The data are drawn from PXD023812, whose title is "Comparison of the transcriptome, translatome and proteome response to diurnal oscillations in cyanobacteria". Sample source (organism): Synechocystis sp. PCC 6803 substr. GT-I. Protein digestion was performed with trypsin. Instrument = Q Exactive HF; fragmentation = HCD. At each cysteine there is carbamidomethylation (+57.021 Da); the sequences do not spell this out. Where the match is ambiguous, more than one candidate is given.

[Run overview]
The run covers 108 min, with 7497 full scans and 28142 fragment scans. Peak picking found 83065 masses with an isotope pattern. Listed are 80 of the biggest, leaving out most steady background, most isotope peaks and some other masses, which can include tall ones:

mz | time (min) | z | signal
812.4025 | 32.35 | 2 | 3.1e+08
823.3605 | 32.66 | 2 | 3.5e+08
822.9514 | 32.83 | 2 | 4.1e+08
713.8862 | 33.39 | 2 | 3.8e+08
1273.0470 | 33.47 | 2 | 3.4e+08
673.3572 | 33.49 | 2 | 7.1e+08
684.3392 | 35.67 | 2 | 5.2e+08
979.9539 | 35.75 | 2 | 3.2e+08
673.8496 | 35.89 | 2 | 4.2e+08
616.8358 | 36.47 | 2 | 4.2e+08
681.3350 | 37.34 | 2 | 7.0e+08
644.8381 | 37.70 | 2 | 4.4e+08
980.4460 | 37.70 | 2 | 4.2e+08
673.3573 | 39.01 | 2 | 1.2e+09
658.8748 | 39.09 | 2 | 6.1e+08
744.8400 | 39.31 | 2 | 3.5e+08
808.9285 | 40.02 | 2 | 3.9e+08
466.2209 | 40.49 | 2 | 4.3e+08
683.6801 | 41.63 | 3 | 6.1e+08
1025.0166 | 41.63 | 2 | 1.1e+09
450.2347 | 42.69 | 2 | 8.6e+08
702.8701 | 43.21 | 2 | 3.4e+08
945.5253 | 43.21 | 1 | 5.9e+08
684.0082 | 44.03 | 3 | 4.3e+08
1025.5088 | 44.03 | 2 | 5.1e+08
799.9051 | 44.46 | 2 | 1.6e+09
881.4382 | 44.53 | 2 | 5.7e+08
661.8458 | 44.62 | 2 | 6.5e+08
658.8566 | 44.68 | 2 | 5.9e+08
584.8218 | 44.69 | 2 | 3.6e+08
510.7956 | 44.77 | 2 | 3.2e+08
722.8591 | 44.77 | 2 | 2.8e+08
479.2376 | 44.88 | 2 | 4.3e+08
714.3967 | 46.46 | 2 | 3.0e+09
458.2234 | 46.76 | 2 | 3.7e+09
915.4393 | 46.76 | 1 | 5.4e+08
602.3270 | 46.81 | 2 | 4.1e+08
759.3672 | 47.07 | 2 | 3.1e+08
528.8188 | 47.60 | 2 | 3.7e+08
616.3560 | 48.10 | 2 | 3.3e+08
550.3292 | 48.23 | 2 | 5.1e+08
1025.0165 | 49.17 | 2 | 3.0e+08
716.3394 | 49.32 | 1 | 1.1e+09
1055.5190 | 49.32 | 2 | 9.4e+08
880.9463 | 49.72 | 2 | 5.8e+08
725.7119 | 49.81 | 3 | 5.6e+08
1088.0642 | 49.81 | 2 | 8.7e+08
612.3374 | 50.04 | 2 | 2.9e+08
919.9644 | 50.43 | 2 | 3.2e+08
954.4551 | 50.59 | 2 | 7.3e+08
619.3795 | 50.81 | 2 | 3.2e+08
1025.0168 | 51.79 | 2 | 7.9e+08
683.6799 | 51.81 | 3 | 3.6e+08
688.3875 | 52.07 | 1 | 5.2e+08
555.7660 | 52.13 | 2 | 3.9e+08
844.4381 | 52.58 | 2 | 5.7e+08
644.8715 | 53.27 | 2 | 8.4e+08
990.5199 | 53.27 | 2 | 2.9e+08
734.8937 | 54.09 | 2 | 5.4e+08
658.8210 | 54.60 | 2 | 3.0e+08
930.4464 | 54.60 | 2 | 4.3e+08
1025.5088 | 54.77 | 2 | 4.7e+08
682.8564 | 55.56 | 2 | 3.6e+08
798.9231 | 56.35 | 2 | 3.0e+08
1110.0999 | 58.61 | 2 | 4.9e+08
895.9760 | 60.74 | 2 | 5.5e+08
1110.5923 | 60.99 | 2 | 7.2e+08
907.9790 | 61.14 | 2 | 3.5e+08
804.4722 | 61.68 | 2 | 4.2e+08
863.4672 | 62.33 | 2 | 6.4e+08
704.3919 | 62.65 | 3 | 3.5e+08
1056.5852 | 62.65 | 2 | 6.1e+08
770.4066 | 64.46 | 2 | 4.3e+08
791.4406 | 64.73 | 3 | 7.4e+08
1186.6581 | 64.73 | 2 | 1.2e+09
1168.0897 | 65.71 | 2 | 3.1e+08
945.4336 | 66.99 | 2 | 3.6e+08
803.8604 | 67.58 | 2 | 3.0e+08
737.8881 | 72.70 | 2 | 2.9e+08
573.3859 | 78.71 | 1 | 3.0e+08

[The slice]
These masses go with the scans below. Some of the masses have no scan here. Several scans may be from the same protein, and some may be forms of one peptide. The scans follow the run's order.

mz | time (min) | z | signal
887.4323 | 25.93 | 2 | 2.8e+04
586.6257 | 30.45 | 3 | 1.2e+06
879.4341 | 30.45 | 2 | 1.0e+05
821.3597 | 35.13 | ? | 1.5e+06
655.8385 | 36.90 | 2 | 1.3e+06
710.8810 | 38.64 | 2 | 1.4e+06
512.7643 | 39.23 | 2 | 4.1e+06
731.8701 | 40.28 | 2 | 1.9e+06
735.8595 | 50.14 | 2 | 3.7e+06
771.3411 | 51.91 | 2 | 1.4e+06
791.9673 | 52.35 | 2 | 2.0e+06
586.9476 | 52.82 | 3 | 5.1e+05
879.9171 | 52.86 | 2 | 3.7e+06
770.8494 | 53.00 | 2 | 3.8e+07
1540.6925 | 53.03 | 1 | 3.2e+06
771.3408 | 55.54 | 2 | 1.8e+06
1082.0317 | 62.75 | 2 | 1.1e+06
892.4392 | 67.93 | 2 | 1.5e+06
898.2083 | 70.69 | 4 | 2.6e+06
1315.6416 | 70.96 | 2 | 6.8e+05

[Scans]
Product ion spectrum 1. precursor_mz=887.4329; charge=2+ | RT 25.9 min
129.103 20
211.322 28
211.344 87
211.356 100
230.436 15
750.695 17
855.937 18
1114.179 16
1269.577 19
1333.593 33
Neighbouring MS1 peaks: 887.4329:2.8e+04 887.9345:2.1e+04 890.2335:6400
Peak labels: 129.10 is a(2)+ | 1269.58 is y(11)-CH4SO+ | 1333.59 is y(11)+
Potential peptides:
1. GVVGKPEELSPM[Oxidation]EEEK [60%]

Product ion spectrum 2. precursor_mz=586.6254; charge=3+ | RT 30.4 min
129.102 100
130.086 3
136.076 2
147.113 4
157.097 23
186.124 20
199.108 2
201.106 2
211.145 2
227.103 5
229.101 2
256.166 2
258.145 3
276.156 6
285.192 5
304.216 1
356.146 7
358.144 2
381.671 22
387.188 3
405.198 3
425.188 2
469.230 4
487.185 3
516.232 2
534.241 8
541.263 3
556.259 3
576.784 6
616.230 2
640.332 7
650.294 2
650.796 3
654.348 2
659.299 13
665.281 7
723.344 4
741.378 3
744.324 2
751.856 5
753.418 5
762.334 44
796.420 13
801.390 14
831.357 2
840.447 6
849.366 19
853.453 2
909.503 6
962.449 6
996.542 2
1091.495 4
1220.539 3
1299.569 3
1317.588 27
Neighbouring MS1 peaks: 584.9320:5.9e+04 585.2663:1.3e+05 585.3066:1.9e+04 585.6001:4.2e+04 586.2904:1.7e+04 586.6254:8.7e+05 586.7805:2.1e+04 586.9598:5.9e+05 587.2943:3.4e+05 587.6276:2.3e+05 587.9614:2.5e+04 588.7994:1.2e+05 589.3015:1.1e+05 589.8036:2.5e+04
Peak labels: 129.10 is a(2)+ | 130.09 is y(1)-NH3+ | 147.11 is y(1)+ | 157.10 is b(2)+ | 186.12 is internal GK | 199.11 is internal PE-CO | 201.11 is internal PM-CO | 227.10 is internal PE | 229.10 is internal PM | 256.17 is b(3)+ | 258.15 is y(2)-H2O+ | 276.16 is y(2)+ | 285.19 is internal VGK | 356.15 is internal PEE | 358.14 is internal PME | 381.67 is y(6)++ | 387.19 is y(3)-H2O+ | 405.20 is y(3)+ | 425.19 is y(7)++ | 469.23 is internal PEEL | 487.19 is internal PMEE | 516.23 is y(4)-H2O+ | 534.24 is y(4)+ | 556.26 is internal PEELS | 616.23 is internal PMEEE | 650.29 is y(11)-H2O++ | 650.80 is y(11)-H2O++ 13C | 659.30 is y(11)++ | 665.28 is y(5)+ | 723.34 is y(12)++ | 744.32 is y(6)-H2O+ | 751.86 is y(13)++ | 762.33 is y(6)+ | 796.42 is b(8)+ | 801.39 is y(14)++ | 831.36 is y(7)-H2O+ | 849.37 is y(7)+ | 909.50 is b(9)+ | 962.45 is y(8)+ | 996.54 is b(10)+ | 1091.50 is y(9)+ | 1220.54 is y(10)+ | 1299.57 is y(11)-H2O+ | 1317.59 is y(11)+
Potential peptides:
1. GVVGKPEELSPMEEEK [99%]

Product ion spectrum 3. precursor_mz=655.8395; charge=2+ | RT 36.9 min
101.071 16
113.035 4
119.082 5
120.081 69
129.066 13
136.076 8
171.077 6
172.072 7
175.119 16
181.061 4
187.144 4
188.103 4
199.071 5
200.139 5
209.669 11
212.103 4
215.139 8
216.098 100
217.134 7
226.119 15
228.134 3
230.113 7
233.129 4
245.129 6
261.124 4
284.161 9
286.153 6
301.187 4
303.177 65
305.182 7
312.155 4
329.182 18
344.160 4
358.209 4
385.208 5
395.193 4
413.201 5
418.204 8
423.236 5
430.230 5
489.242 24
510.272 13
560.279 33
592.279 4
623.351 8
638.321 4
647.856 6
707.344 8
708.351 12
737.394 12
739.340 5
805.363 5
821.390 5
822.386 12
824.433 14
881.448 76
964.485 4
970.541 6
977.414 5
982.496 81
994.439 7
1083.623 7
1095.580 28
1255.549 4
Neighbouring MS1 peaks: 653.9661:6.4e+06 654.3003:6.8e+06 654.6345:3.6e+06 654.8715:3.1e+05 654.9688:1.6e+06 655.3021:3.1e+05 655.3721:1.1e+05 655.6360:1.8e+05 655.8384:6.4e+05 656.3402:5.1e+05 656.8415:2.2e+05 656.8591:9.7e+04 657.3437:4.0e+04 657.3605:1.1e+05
Peak labels: 120.08 is imm(F) | 175.12 is y(1)+ | 187.14 is internal LT-CO | 188.10 is a(2)+ | 199.07 is b(2)-NH3+ | 200.14 is internal NL-CO | 215.14 is internal LT | 216.10 is b(2)+ | 228.13 is internal NL | 301.19 is a(3)+ | 312.16 is b(3)-NH3+ | 329.18 is b(3)+ | 413.20 is b(4)-NH3+ | 423.24 is y(3)+ | 430.23 is b(4)+ | 510.27 is y(4)+ | 623.35 is y(5)+ | 737.39 is y(6)+ | 824.43 is y(7)+ | 881.45 is y(8)+ | 964.49 is y(9)-H2O+ | 982.50 is y(9)+ | 1095.58 is y(10)+
Potential peptides:
1. TNLTGSNLSFTR [99%]

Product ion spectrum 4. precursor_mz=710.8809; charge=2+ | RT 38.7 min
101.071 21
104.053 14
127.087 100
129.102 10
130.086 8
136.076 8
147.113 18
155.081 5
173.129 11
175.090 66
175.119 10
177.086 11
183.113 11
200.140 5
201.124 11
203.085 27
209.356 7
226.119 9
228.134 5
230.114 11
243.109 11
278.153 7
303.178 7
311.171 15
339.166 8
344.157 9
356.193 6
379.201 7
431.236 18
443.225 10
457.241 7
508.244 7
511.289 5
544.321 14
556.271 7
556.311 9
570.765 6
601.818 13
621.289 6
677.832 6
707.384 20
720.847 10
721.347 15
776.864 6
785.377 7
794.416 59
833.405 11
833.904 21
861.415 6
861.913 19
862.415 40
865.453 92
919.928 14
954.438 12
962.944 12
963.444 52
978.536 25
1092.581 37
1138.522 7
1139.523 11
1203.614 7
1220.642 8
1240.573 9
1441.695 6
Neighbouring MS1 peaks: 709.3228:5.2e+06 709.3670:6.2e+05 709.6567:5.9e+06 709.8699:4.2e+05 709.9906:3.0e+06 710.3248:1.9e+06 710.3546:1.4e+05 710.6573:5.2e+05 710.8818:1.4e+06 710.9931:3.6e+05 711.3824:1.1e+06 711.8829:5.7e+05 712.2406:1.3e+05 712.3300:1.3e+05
Peak labels: 101.07 is imm(Q) | 136.08 is imm(Y) | 173.13 is a(2)+ | 175.12 is y(1)+ | 183.11 is b(2)-H2O+ | 201.12 is b(2)+ | 303.18 is y(2)+ | 311.17 is b(3)-H2O+ | 344.16 is internal TQN | 356.19 is internal QNL | 431.24 is y(3)+ | 443.23 is b(4)+ | 457.24 is internal TQNL | 544.32 is y(4)+ | 556.31 is b(5)+ | 601.82 is y(10)-H2O++ | 707.38 is y(5)+ | 794.42 is y(6)+ | 865.45 is y(7)+ | 978.54 is y(8)+ | 1092.58 is y(9)+ | 1203.61 is y(10)-NH3+ | 1220.64 is y(10)+
Potential peptides:
1. VTQNLASYIQQR [99%]

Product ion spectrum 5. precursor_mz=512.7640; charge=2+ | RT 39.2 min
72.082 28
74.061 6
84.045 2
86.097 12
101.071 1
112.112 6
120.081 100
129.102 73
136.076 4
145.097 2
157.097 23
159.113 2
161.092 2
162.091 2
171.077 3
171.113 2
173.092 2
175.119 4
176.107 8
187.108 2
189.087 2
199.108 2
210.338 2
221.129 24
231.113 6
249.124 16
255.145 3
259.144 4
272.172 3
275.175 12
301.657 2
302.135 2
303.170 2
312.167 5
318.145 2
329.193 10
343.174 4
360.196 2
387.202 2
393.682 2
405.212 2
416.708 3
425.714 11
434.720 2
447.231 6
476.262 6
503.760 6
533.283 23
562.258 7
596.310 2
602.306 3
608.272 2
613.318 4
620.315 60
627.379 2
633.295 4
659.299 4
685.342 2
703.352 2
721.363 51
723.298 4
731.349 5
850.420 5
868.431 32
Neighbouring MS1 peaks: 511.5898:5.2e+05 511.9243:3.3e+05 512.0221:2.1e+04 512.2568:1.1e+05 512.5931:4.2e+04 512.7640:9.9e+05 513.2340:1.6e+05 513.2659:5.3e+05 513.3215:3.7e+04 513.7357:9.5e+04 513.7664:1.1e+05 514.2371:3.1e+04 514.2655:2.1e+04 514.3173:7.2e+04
Peak labels: 72.08 is imm(V) | 74.06 is imm(T) | 120.08 is imm(F) | 129.10 is a(2)+ | 157.10 is b(2)+ | 161.09 is internal TS-CO | 171.08 is internal TS-H2O | 175.12 is y(1)+ | 189.09 is internal TS | 221.13 is internal FT-CO | 231.11 is internal FT-H2O | 249.12 is internal FT | 255.15 is y(2)-NH3+ | 272.17 is y(2)+ | 301.66 is y(6)-H2O++ | 312.17 is y(3)-NH3+ | 329.19 is y(3)+ | 387.20 is b(4)-H2O+ | 405.21 is b(4)+ | 425.71 is y(8)-H2O++ | 434.72 is y(8)++ | 476.26 is y(4)+ | 503.76 is prec-H2O++ | 533.28 is y(5)+ | 602.31 is y(6)-H2O+ | 620.32 is y(6)+ | 703.35 is y(7)-H2O+ | 721.36 is y(7)+ | 868.43 is y(8)+
Potential peptides:
1. GVFTSGFGPR [99%]

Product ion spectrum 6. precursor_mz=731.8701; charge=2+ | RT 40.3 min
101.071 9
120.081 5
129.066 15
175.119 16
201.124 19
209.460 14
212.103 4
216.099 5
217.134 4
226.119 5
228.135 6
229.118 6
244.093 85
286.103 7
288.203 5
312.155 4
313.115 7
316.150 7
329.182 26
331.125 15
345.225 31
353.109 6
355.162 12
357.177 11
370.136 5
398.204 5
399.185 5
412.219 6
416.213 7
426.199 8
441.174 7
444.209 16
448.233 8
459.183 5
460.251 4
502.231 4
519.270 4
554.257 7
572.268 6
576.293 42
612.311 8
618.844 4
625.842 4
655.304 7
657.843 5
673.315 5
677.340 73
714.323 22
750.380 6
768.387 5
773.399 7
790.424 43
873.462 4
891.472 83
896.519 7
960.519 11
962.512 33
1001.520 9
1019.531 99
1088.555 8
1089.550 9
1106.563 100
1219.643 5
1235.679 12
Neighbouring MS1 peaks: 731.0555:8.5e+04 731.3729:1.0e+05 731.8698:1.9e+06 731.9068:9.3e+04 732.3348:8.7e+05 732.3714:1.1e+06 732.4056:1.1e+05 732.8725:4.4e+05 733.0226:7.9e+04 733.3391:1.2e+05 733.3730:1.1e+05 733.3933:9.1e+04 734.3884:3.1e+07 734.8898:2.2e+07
Peak labels: 101.07 is a(2)+ | 129.07 is b(2)+ | 175.12 is y(1)+ | 201.12 is internal LS | 216.10 is a(3)+ | 229.12 is internal DL | 244.09 is b(3)+ | 288.20 is y(2)+ | 316.15 is internal DLS | 329.18 is a(4)+ | 357.18 is b(4)+ | 416.21 is a(5)+ | 426.20 is b(5)-H2O+ | 444.21 is b(5)+ | 448.23 is y(3)+ | 519.27 is y(4)+ | 554.26 is b(7)-H2O+ | 572.27 is b(7)+ | 576.29 is y(5)+ | 655.30 is b(8)-H2O+ | 673.32 is b(8)+ | 677.34 is y(6)+ | 768.39 is b(9)-H2O+ | 773.40 is y(7)-NH3+ | 790.42 is y(7)+ | 873.46 is y(8)-H2O+ | 891.47 is y(8)+ | 962.51 is y(9)+ | 1001.52 is y(10)-H2O+ | 1019.53 is y(10)+ | 1088.56 is y(11)-H2O+ | 1089.55 is y(11)-H2O+ 13C | 1106.56 is y(11)+ | 1219.64 is y(12)+
Potential peptides:
1. GADLSGATLTGACLR [99%]

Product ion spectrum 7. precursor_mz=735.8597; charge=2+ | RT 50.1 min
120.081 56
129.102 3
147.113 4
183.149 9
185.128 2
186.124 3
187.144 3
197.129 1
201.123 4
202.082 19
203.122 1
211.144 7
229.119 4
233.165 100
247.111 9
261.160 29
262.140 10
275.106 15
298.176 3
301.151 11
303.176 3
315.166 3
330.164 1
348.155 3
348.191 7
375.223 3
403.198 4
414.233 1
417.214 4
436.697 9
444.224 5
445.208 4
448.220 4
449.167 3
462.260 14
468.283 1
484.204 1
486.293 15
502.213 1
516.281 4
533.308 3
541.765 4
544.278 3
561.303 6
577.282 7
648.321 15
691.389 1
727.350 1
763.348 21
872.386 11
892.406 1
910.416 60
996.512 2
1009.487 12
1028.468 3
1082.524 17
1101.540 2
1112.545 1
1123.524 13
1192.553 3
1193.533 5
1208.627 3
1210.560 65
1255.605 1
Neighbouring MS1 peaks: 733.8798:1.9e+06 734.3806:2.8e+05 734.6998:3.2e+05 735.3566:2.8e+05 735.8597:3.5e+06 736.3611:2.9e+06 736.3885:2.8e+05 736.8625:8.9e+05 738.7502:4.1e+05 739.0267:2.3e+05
Peak labels: 120.08 is imm(F) | 129.10 is y(1)-H2O+ | 147.11 is y(1)+ | 201.12 is internal IS | 202.08 is internal SN | 229.12 is internal LD | 233.17 is a(2)+ | 261.16 is b(2)+ | 262.14 is y(2)+ | 301.15 is internal SNV | 315.17 is internal ISN | 348.19 is b(3)+ | 375.22 is y(3)+ | 414.23 is internal ISNV | 444.22 is b(4)-H2O+ | 445.21 is b(4)-NH3+ | 448.22 is internal SNVF | 449.17 is internal FDAD | 462.26 is y(4)+ | 533.31 is a(5)+ | 544.28 is b(5)-NH3+ | 561.30 is b(5)+ | 577.28 is y(5)+ | 648.32 is y(6)+ | 727.35 is prec-NH3++ | 763.35 is y(7)+ | 892.41 is y(8)-H2O+ | 910.42 is y(8)+ | 1009.49 is y(9)+ | 1123.52 is y(10)+ | 1192.55 is b(11)-NH3+ | 1193.53 is y(11)-NH3+ | 1210.56 is y(11)+
Potential peptides:
1. FISNVFDADSLDK [99%]

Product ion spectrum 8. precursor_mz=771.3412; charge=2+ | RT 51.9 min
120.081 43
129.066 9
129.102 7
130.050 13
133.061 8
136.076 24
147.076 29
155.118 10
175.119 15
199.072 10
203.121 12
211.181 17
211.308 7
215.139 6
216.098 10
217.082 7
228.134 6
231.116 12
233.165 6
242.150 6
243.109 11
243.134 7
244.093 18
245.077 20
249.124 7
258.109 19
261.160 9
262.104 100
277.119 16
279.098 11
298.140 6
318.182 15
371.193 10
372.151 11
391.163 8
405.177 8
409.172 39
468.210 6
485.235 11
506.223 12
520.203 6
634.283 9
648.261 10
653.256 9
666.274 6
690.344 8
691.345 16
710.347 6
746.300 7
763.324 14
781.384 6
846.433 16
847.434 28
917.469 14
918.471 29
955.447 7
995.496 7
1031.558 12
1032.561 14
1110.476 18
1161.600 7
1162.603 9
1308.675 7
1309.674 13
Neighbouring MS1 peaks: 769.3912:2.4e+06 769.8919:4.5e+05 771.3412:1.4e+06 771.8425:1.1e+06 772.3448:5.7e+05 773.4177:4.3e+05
Peak labels: 120.08 is imm(F) | 129.07 is y(1)-H2O+ | 130.05 is y(1)-NH3+ | 136.08 is imm(Y) | 147.08 is y(1)+ | 244.09 is y(2)-H2O+ | 245.08 is y(2)-NH3+ | 262.10 is y(2)+ | 279.10 is b(2)+ | 371.19 is internal QEI | 372.15 is internal NQE | 391.16 is y(3)-H2O+ | 405.18 is internal QEF | 409.17 is y(3)+ | 485.24 is internal INQE | 506.22 is b(4)+ | 520.20 is y(4)-H2O+ | 634.28 is b(5)+ | 648.26 is y(5)-H2O+ | 666.27 is y(5)+ | 746.30 is b(6)-NH3+ | 763.32 is b(6)+
Potential peptides:
1. YDINQEIQEFN[Deamidated]Q [98%]

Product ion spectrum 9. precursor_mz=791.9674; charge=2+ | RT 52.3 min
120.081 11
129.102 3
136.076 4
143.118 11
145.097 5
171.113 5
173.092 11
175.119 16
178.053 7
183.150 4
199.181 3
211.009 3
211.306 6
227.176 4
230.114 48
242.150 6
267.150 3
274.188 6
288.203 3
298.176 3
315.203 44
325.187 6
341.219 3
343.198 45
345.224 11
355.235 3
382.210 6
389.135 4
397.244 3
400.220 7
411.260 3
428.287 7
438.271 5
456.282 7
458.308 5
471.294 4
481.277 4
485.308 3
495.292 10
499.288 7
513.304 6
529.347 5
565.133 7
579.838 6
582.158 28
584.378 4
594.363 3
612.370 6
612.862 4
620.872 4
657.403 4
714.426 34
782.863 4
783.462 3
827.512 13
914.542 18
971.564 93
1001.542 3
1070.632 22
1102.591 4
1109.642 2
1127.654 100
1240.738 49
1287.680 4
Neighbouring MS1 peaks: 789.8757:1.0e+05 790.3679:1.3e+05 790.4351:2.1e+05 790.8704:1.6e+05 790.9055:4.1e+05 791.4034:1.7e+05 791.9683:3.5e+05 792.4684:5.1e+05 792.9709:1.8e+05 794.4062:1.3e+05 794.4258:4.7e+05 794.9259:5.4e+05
Peak labels: 143.12 is internal GI-CO | 145.10 is a(2)+ | 171.11 is internal GI | 173.09 is b(2)+ | 175.12 is y(1)+ | 199.18 is internal II-CO | 227.18 is internal II | 230.11 is b(3)+ | 242.15 is internal AGI | 274.19 is y(2)+ | 315.20 is a(4)+ | 325.19 is b(4)-H2O+ | 341.22 is internal GIIG | 343.20 is b(4)+ | 345.22 is y(3)+ | 355.24 is internal AGII | 428.29 is a(5)+ | 438.27 is b(5)-H2O+ | 456.28 is b(5)+ | 458.31 is y(4)+ | 485.31 is a(6)+ | 495.29 is b(6)-H2O+ | 513.30 is b(6)+ | 529.35 is y(5)+ | 584.38 is a(7)+ | 594.36 is b(7)-H2O+ | 612.37 is b(7)+ | 620.87 is y(13)++ | 657.40 is y(6)+ | 714.43 is y(7)+ | 783.46 is prec-NH3++ | 827.51 is y(8)+ | 914.54 is y(9)+ | 971.56 is y(10)+ | 1070.63 is y(11)+ | 1109.64 is y(12)-H2O+ | 1127.65 is y(12)+ | 1240.74 is y(13)+
Potential peptides:
1. TAGIIGVGSIGQAIAVR [99%]

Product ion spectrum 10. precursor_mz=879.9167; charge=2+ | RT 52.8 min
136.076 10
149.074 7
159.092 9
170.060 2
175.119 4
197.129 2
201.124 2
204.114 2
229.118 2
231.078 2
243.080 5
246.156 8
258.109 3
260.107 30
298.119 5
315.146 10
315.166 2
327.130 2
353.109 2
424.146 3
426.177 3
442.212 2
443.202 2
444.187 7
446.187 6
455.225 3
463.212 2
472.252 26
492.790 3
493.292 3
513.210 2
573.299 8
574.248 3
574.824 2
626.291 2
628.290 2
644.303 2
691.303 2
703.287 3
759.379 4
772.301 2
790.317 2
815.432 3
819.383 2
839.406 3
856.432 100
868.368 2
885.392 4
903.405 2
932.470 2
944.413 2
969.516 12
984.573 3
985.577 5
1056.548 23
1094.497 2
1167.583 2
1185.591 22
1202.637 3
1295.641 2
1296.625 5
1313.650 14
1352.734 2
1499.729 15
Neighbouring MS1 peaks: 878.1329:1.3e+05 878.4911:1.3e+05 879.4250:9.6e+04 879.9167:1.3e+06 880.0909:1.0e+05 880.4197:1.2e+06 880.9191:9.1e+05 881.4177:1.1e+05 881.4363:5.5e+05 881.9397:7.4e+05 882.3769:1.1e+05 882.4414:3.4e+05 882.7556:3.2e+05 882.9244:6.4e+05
Peak labels: 159.09 is imm(W) | 175.12 is y(1)+ | 201.12 is internal SL | 243.08 is b(2)-NH3+ | 246.16 is y(2)+ | 258.11 is internal QE | 260.11 is b(2)+ | 315.15 is internal QW | 426.18 is internal WQE-H2O | 443.20 is internal QWQ | 444.19 is internal WQE | 446.19 is b(3)+ | 455.23 is y(4)-NH3+ | 472.25 is y(4)+ | 573.30 is y(5)+ | 574.25 is b(4)+ | 703.29 is b(5)+ | 759.38 is y(6)+ | 790.32 is b(6)+ | 839.41 is y(7)-NH3+ | 856.43 is y(7)+ | 885.39 is b(7)-H2O+ | 903.41 is b(7)+ | 969.52 is y(8)+ | 1056.55 is y(9)+ | 1167.58 is y(10)-H2O+ | 1185.59 is y(10)+ | 1295.64 is y(11)-H2O+ | 1296.63 is y(11)-NH3+ | 1313.65 is y(11)+ | 1499.73 is y(12)+
Potential peptides:
1. MQWQESLPWTPEAR [99%]

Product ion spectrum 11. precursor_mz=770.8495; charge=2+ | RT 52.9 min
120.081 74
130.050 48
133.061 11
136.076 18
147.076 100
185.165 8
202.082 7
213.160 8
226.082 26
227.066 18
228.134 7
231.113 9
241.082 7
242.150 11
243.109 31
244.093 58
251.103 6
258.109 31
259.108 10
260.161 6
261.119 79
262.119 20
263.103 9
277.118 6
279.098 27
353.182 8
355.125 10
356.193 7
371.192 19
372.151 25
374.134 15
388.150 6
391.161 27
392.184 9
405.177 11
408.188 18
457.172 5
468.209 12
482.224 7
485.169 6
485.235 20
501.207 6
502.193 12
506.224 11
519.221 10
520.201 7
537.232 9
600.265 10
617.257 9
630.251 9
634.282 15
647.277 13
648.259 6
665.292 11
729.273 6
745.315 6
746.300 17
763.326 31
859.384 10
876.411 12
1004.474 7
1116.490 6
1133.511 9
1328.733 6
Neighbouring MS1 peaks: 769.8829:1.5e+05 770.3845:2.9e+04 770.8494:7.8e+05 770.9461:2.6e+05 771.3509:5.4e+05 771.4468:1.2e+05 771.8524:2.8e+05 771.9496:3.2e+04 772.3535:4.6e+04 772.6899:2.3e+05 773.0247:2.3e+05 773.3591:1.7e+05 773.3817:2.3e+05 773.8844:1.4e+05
Relative to scan 8, this peptide measures about 0.98 Da lighter. Shared peaks include that scan's b(2)+, b(4)+, b(5)+, b(6)+ and y(1)+. Moved by the same mass: that scan's y(2)+ to 261.12, y(3)+ to 408.19, y(5)+ to 665.29.
Peak labels: 120.08 is imm(F) | 130.05 is y(1)-NH3+ | 136.08 is imm(Y) | 147.08 is y(1)+ | 228.13 is internal IN | 242.15 is internal IQ | 243.11 is y(2)-H2O+ | 244.09 is y(2)-NH3+ | 251.10 is a(2)+ | 258.11 is internal QE | 259.11 is internal EF-H2O | 261.12 is y(2)+ | 262.12 is internal FN | 277.12 is internal EF | 279.10 is b(2)+ | 353.18 is internal QEI-H2O | 356.19 is internal INQ | 371.19 is internal QEI | 372.15 is internal NQE | 391.16 is y(3)-NH3+ | 392.18 is b(3)+ | 405.18 is internal QEF | 408.19 is y(3)+ | 485.24 is internal INQE | 506.22 is b(4)+ | 519.22 is y(4)-H2O+ | 520.20 is y(4)-NH3+ | 537.23 is y(4)+ | 617.26 is b(5)-NH3+ | 634.28 is b(5)+ | 647.28 is y(5)-H2O+ | 648.26 is y(5)-NH3+ | 665.29 is y(5)+ | 745.32 is b(6)-H2O+ | 746.30 is b(6)-NH3+ | 763.33 is b(6)+ | 859.38 is b(7)-NH3+ | 876.41 is b(7)+ | 1004.47 is b(8)+ | 1116.49 is b(9)-NH3+ | 1133.51 is b(9)+
Potential peptides:
1. YDINQEIQEFNQ [99%]

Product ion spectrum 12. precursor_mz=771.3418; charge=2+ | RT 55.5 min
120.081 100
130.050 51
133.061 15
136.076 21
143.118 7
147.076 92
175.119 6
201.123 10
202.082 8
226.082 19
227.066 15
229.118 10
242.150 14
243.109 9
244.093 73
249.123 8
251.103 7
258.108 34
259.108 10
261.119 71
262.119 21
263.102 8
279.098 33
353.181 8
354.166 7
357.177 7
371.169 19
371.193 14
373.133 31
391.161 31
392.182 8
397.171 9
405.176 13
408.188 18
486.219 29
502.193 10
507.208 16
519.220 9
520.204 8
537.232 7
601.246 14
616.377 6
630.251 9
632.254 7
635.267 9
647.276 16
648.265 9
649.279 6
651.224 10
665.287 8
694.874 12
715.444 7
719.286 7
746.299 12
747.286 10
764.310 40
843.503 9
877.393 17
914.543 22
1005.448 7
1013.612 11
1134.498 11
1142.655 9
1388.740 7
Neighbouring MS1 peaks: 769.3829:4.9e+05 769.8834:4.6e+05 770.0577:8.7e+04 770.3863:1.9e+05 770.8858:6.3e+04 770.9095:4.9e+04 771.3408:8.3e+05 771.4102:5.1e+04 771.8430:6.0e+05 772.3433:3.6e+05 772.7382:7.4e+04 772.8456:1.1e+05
Compared with scan 11, this peptide measures about 0.98 Da heavier. Recurring here: scan 11's b(2)+, b(3)+, y(1)+, y(2)+, y(3)+, y(4)+ and y(5)+. Moved by the same mass: that scan's b(4)+ to 507.21, b(5)+ to 635.27, b(6)+ to 764.31, b(7)+ to 877.39, b(8)+ to 1005.45.
Peak labels: 120.08 is imm(F) | 130.05 is y(1)-NH3+ | 136.08 is imm(Y) | 147.08 is y(1)+ | 201.12 is internal DI-CO | 229.12 is internal DI | 242.15 is internal IQ | 243.11 is y(2)-H2O+ | 244.09 is y(2)-NH3+ | 251.10 is a(2)+ | 258.11 is internal QE | 261.12 is y(2)+ | 262.12 is internal FN | 279.10 is b(2)+ | 353.18 is internal QEI-H2O | 357.18 is internal IN[Deamidated]Q | 371.19 is internal QEI | 373.13 is internal N[Deamidated]QE | 391.16 is y(3)-NH3+ | 392.18 is b(3)+ | 405.18 is internal QEF | 408.19 is y(3)+ | 486.22 is internal IN[Deamidated]QE | 507.21 is b(4)+ | 519.22 is y(4)-H2O+ | 520.20 is y(4)-NH3+ | 537.23 is y(4)+ | 635.27 is b(5)+ | 647.28 is y(5)-H2O+ | 648.27 is y(5)-NH3+ | 665.29 is y(5)+ | 746.30 is b(6)-H2O+ | 747.29 is b(6)-NH3+ | 764.31 is b(6)+ | 877.39 is b(7)+ | 1005.45 is b(8)+ | 1134.50 is b(9)+
Potential peptides:
1. YDIN[Deamidated]QEIQEFNQ [98%]

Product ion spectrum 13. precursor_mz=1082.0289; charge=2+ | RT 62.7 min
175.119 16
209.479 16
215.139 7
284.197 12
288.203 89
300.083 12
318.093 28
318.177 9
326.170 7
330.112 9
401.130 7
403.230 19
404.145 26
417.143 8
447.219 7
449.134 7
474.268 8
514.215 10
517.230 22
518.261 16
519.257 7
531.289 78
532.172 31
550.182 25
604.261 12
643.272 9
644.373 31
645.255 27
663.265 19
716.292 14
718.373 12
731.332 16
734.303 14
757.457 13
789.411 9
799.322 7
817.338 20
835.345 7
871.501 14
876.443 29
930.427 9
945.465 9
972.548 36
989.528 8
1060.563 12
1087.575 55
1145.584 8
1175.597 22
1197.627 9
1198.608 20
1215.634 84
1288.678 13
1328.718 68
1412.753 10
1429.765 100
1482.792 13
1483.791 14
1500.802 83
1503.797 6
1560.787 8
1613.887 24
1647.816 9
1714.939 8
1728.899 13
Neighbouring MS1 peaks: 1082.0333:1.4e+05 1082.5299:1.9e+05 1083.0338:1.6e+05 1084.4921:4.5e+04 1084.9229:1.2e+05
Peak labels: 175.12 is y(1)+ | 215.14 is internal TL | 284.20 is internal LIG | 288.20 is y(2)+ | 300.08 is b(3)-H2O+ | 318.09 is b(3)+ | 403.23 is y(3)+ | 449.13 is b(4)+ | 474.27 is y(4)+ | 531.29 is y(5)+ | 532.17 is b(5)-H2O+ | 550.18 is b(5)+ | 644.37 is y(6)+ | 645.26 is b(6)-H2O+ | 663.27 is b(6)+ | 716.29 is b(7)-H2O+ | 734.30 is b(7)+ | 757.46 is y(7)+ | 817.34 is b(8)-H2O+ | 835.35 is b(8)+ | 871.50 is y(8)+ | 930.43 is b(9)-H2O+ | 972.55 is y(9)+ | 1087.58 is y(10)+ | 1197.63 is y(11)-H2O+ | 1198.61 is y(11)-NH3+ | 1215.63 is y(11)+ | 1328.72 is y(12)+ | 1429.77 is y(13)+ | 1482.79 is y(14)-H2O+ | 1483.79 is y(14)-H2O+ 13C | 1500.80 is y(14)+ | 1613.89 is y(15)+ | 1714.94 is y(16)+
Potential peptides:
1. DSDMTLATLQDTNLIGADLR [99%]

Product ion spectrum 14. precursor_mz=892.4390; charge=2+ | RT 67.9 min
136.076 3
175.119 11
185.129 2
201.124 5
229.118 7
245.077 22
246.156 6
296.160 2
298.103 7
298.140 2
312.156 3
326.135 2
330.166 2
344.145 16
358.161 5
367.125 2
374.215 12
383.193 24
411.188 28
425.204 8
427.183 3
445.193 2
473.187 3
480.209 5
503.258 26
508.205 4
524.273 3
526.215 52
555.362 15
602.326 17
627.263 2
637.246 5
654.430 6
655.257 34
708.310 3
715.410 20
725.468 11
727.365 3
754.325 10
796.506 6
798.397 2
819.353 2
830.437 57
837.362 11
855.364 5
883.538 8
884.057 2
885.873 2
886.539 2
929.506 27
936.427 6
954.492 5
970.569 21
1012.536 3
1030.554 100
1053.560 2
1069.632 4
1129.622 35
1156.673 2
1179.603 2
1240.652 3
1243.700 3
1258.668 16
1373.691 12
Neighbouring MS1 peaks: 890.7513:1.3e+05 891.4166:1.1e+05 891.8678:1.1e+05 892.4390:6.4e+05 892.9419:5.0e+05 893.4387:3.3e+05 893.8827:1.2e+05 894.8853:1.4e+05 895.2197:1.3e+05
Peak labels: 175.12 is y(1)+ | 201.12 is internal VT | 229.12 is internal DL | 245.08 is internal DE | 246.16 is y(2)+ | 298.10 is b(3)+ | 312.16 is internal EVT-H2O | 330.17 is internal EVT | 344.15 is internal DLD | 358.16 is internal LDE | 374.22 is y(3)+ | 383.19 is a(4)+ | 411.19 is b(4)+ | 445.19 is internal DEVT | 473.19 is internal DLDE | 503.26 is y(4)+ | 508.21 is b(5)-H2O+ | 526.22 is b(5)+ | 602.33 is y(5)+ | 627.26 is a(6)+ | 637.25 is b(6)-H2O+ | 655.26 is b(6)+ | 715.41 is y(6)+ | 754.33 is b(7)+ | 830.44 is y(7)+ | 837.36 is b(8)-H2O+ | 929.51 is y(8)+ | 936.43 is b(9)-H2O+ | 1012.54 is y(9)-H2O+ | 1030.55 is y(9)+ | 1129.62 is y(10)+ | 1240.65 is y(11)-H2O+ | 1258.67 is y(11)+ | 1373.69 is y(12)+
Potential peptides:
1. [Gln->pyro-Glu]-QADLDEVTVDLVEQAR [99%]

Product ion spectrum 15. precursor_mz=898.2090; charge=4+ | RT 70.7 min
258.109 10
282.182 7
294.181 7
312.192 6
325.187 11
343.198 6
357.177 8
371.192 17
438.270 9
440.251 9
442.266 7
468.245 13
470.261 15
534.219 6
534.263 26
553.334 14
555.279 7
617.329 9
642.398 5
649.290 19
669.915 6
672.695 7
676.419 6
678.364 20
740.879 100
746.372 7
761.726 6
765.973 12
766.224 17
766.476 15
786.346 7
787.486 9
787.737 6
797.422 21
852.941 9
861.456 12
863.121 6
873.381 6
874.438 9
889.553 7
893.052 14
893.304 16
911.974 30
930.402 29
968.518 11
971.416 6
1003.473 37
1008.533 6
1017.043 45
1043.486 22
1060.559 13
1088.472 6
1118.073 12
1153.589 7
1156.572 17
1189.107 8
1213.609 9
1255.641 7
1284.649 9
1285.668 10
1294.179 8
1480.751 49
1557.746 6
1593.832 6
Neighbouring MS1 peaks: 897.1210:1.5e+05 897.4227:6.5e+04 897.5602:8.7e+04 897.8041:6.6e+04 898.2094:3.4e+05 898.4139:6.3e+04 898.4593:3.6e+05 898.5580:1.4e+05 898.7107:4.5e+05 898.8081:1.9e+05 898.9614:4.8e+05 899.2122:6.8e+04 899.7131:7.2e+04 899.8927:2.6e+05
Peak labels: 258.11 is internal EQ | 282.18 is internal PLA | 294.18 is internal PLT-H2O | 312.19 is internal PLT | 325.19 is internal PQV | 343.20 is a(4)+ | 371.19 is b(4)+ | 438.27 is internal LPQV | 440.25 is internal PLTQ | 442.27 is a(5)+ | 468.25 is internal QEPL | 470.26 is b(5)+ | 534.22 is internal FEQE | 534.26 is y(5)+ | 553.33 is internal PLTQL | 555.28 is internal PLAADS | 617.33 is b(6)+ | 649.29 is y(6)+ | 678.36 is y(19)+++ | 740.88 is y(14)++ | 746.37 is b(7)+ | 786.35 is y(7)+ | 797.42 is y(15)++ | 852.94 is y(16)-NH3++ | 861.46 is y(16)++ | 863.12 is y(25)+++ | 873.38 is y(8)+ | 874.44 is b(8)+ | 911.97 is y(17)++ | 930.40 is y(9)+ | 968.52 is y(18)++ | 1003.47 is b(9)+ | 1008.53 is y(19)-NH3++ | 1017.04 is y(19)++ | 1043.49 is y(10)+ | 1060.56 is y(20)++ | 1118.07 is y(21)++ | 1153.59 is y(22)++ | 1156.57 is y(11)+ | 1189.11 is y(23)++ | 1213.61 is b(11)+ | 1255.64 is y(12)+ | 1284.65 is b(12)+ | 1285.67 is y(25)-NH3++ | 1294.18 is y(25)++ | 1480.75 is y(14)+ | 1557.75 is b(15)+ | 1593.83 is y(15)+
Potential peptides:
1. AALDVFEQEPLAADSPLTQLPQVILGSHN[Deamidated]GSNTR [98%]

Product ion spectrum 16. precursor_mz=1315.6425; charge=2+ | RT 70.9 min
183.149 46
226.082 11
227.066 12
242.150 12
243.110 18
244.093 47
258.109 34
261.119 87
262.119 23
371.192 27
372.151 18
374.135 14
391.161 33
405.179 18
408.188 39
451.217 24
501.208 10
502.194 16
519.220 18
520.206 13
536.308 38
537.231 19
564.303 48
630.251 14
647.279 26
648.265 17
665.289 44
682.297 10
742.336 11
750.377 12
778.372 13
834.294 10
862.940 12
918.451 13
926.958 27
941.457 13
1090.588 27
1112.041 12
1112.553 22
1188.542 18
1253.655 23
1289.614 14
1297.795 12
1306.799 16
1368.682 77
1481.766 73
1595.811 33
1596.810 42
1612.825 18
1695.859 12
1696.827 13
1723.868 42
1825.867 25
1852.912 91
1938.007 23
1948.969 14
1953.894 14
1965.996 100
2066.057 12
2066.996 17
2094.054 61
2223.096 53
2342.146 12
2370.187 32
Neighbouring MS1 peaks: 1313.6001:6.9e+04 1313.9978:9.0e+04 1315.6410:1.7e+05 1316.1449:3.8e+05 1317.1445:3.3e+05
Compared with scan 11, this peptide measures about 1089.59 Da heavier. Recurring here: that scan's y(2)+, y(3)+, y(4)+ and y(5)+. Shifted by that mass: that scan's b(2)+ to 1368.68 (b(11)+ here), b(3)+ to 1481.77 (b(12)+ here), b(4)+ to 1595.81 (b(13)+ here), b(5)+ to 1723.87 (b(14)+ here), b(6)+ to 1852.91 (b(15)+ here).
Peak labels: 242.15 is internal LQ | 243.11 is y(2)-H2O+ | 244.09 is y(2)-NH3+ | 258.11 is internal QE | 261.12 is y(2)+ | 262.12 is internal FN | 371.19 is internal LQE | 372.15 is internal NQE | 391.16 is y(3)-NH3+ | 405.18 is internal QEF | 408.19 is y(3)+ | 451.22 is b(4)+ | 519.22 is y(4)-H2O+ | 520.21 is y(4)-NH3+ | 536.31 is a(5)+ | 537.23 is y(4)+ | 564.30 is b(5)+ | 647.28 is y(5)-H2O+ | 648.27 is y(5)-NH3+ | 665.29 is y(5)+ | 778.37 is y(6)+ | 918.45 is b(15)-NH3++ | 926.96 is b(15)++ | 1090.59 is b(9)+ | 1253.66 is b(10)+ | 1368.68 is b(11)+ | 1481.77 is b(12)+ | 1595.81 is b(13)+ | 1596.81 is b(13)+ 13C | 1723.87 is b(14)+ | 1852.91 is b(15)+ | 1938.01 is a(16)+ | 1948.97 is b(16)-NH3+ | 1953.89 is y(15)+ | 1966.00 is b(16)+ | 2066.06 is a(17)+ | 2067.00 is y(16)+ | 2094.05 is b(17)+ | 2223.10 is b(18)+
Potential peptides:
1. [Gln->pyro-Glu]-QELPILQERYDINQEIQEFNQ [99%]

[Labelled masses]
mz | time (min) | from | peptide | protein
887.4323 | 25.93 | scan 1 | GVVGKPEELSPM[Oxidation]EEEK (uncertain) | glgA1, if the peptide is right
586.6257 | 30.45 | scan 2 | GVVGKPEELSPMEEEK | glgA1
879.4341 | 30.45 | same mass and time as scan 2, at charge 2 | GVVGKPEELSPMEEEK | glgA1
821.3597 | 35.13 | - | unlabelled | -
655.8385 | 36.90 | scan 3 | TNLTGSNLSFTR | slr1819
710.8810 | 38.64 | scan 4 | VTQNLASYIQQR | ABC transporter (P73220)
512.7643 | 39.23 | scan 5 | GVFTSGFGPR | nlpD
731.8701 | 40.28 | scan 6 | GADLSGATLTGACLR | slr1819
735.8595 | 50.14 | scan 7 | FISNVFDADSLDK | glgA1
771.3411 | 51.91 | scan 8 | YDINQEIQEFN[Deamidated]Q | psbE
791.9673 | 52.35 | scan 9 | TAGIIGVGSIGQAIAVR | D-isomer specific 2-hydroxyacid dehydrogenase family (P73990)
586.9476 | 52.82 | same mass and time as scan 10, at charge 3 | MQWQESLPWTPEAR | Ssr3304 protein (P74504)
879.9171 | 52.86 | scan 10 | MQWQESLPWTPEAR | Ssr3304 protein (P74504)
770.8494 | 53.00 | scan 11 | YDINQEIQEFNQ | psbE
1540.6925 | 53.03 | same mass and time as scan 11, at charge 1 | YDINQEIQEFNQ | psbE
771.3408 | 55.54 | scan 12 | YDIN[Deamidated]QEIQEFNQ | psbE
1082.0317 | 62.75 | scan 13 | DSDMTLATLQDTNLIGADLR | slr1819
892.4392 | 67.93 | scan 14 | [Gln->pyro-Glu]-QADLDEVTVDLVEQAR | Ssr3304 protein (P74504)
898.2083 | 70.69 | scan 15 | AALDVFEQEPLAADSPLTQLPQVILGSHN[Deamidated]GSNTR | D-isomer specific 2-hydroxyacid dehydrogenase family (P73990)
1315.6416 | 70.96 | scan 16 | [Gln->pyro-Glu]-QELPILQERYDINQEIQEFNQ | psbE

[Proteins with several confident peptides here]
- Scans 2 and 7: 2 peptides of Glycogen synthase 1 (glgA1, P74521). These scans cover residues 240-252 and 453-468 of its 477 residues. Scan 1 may belong here too.
- Scans 3, 6 and 13: 3 peptides of Uncharacterized protein slr1819 (slr1819, P73709). These scans cover residues 99-133 and 251-262 of its 331 residues.
- Scans 8, 11, 12 and 16: 2 peptides of Cytochrome b559 subunit alpha (psbE, P09190). These scans cover residues 61-81 of its 81 residues.
- Scans 9 and 15: 2 peptides of D-isomer specific 2-hydroxyacid dehydrogenase family (slr2123, P73990). These scans cover residues 149-165 and 260-293 of its 318 residues.
- Scans 10 and 14: 2 peptides of Ssr3304 protein (ssr3304, P74504). These scans cover residues 1-14 and 38-53 of its 58 residues.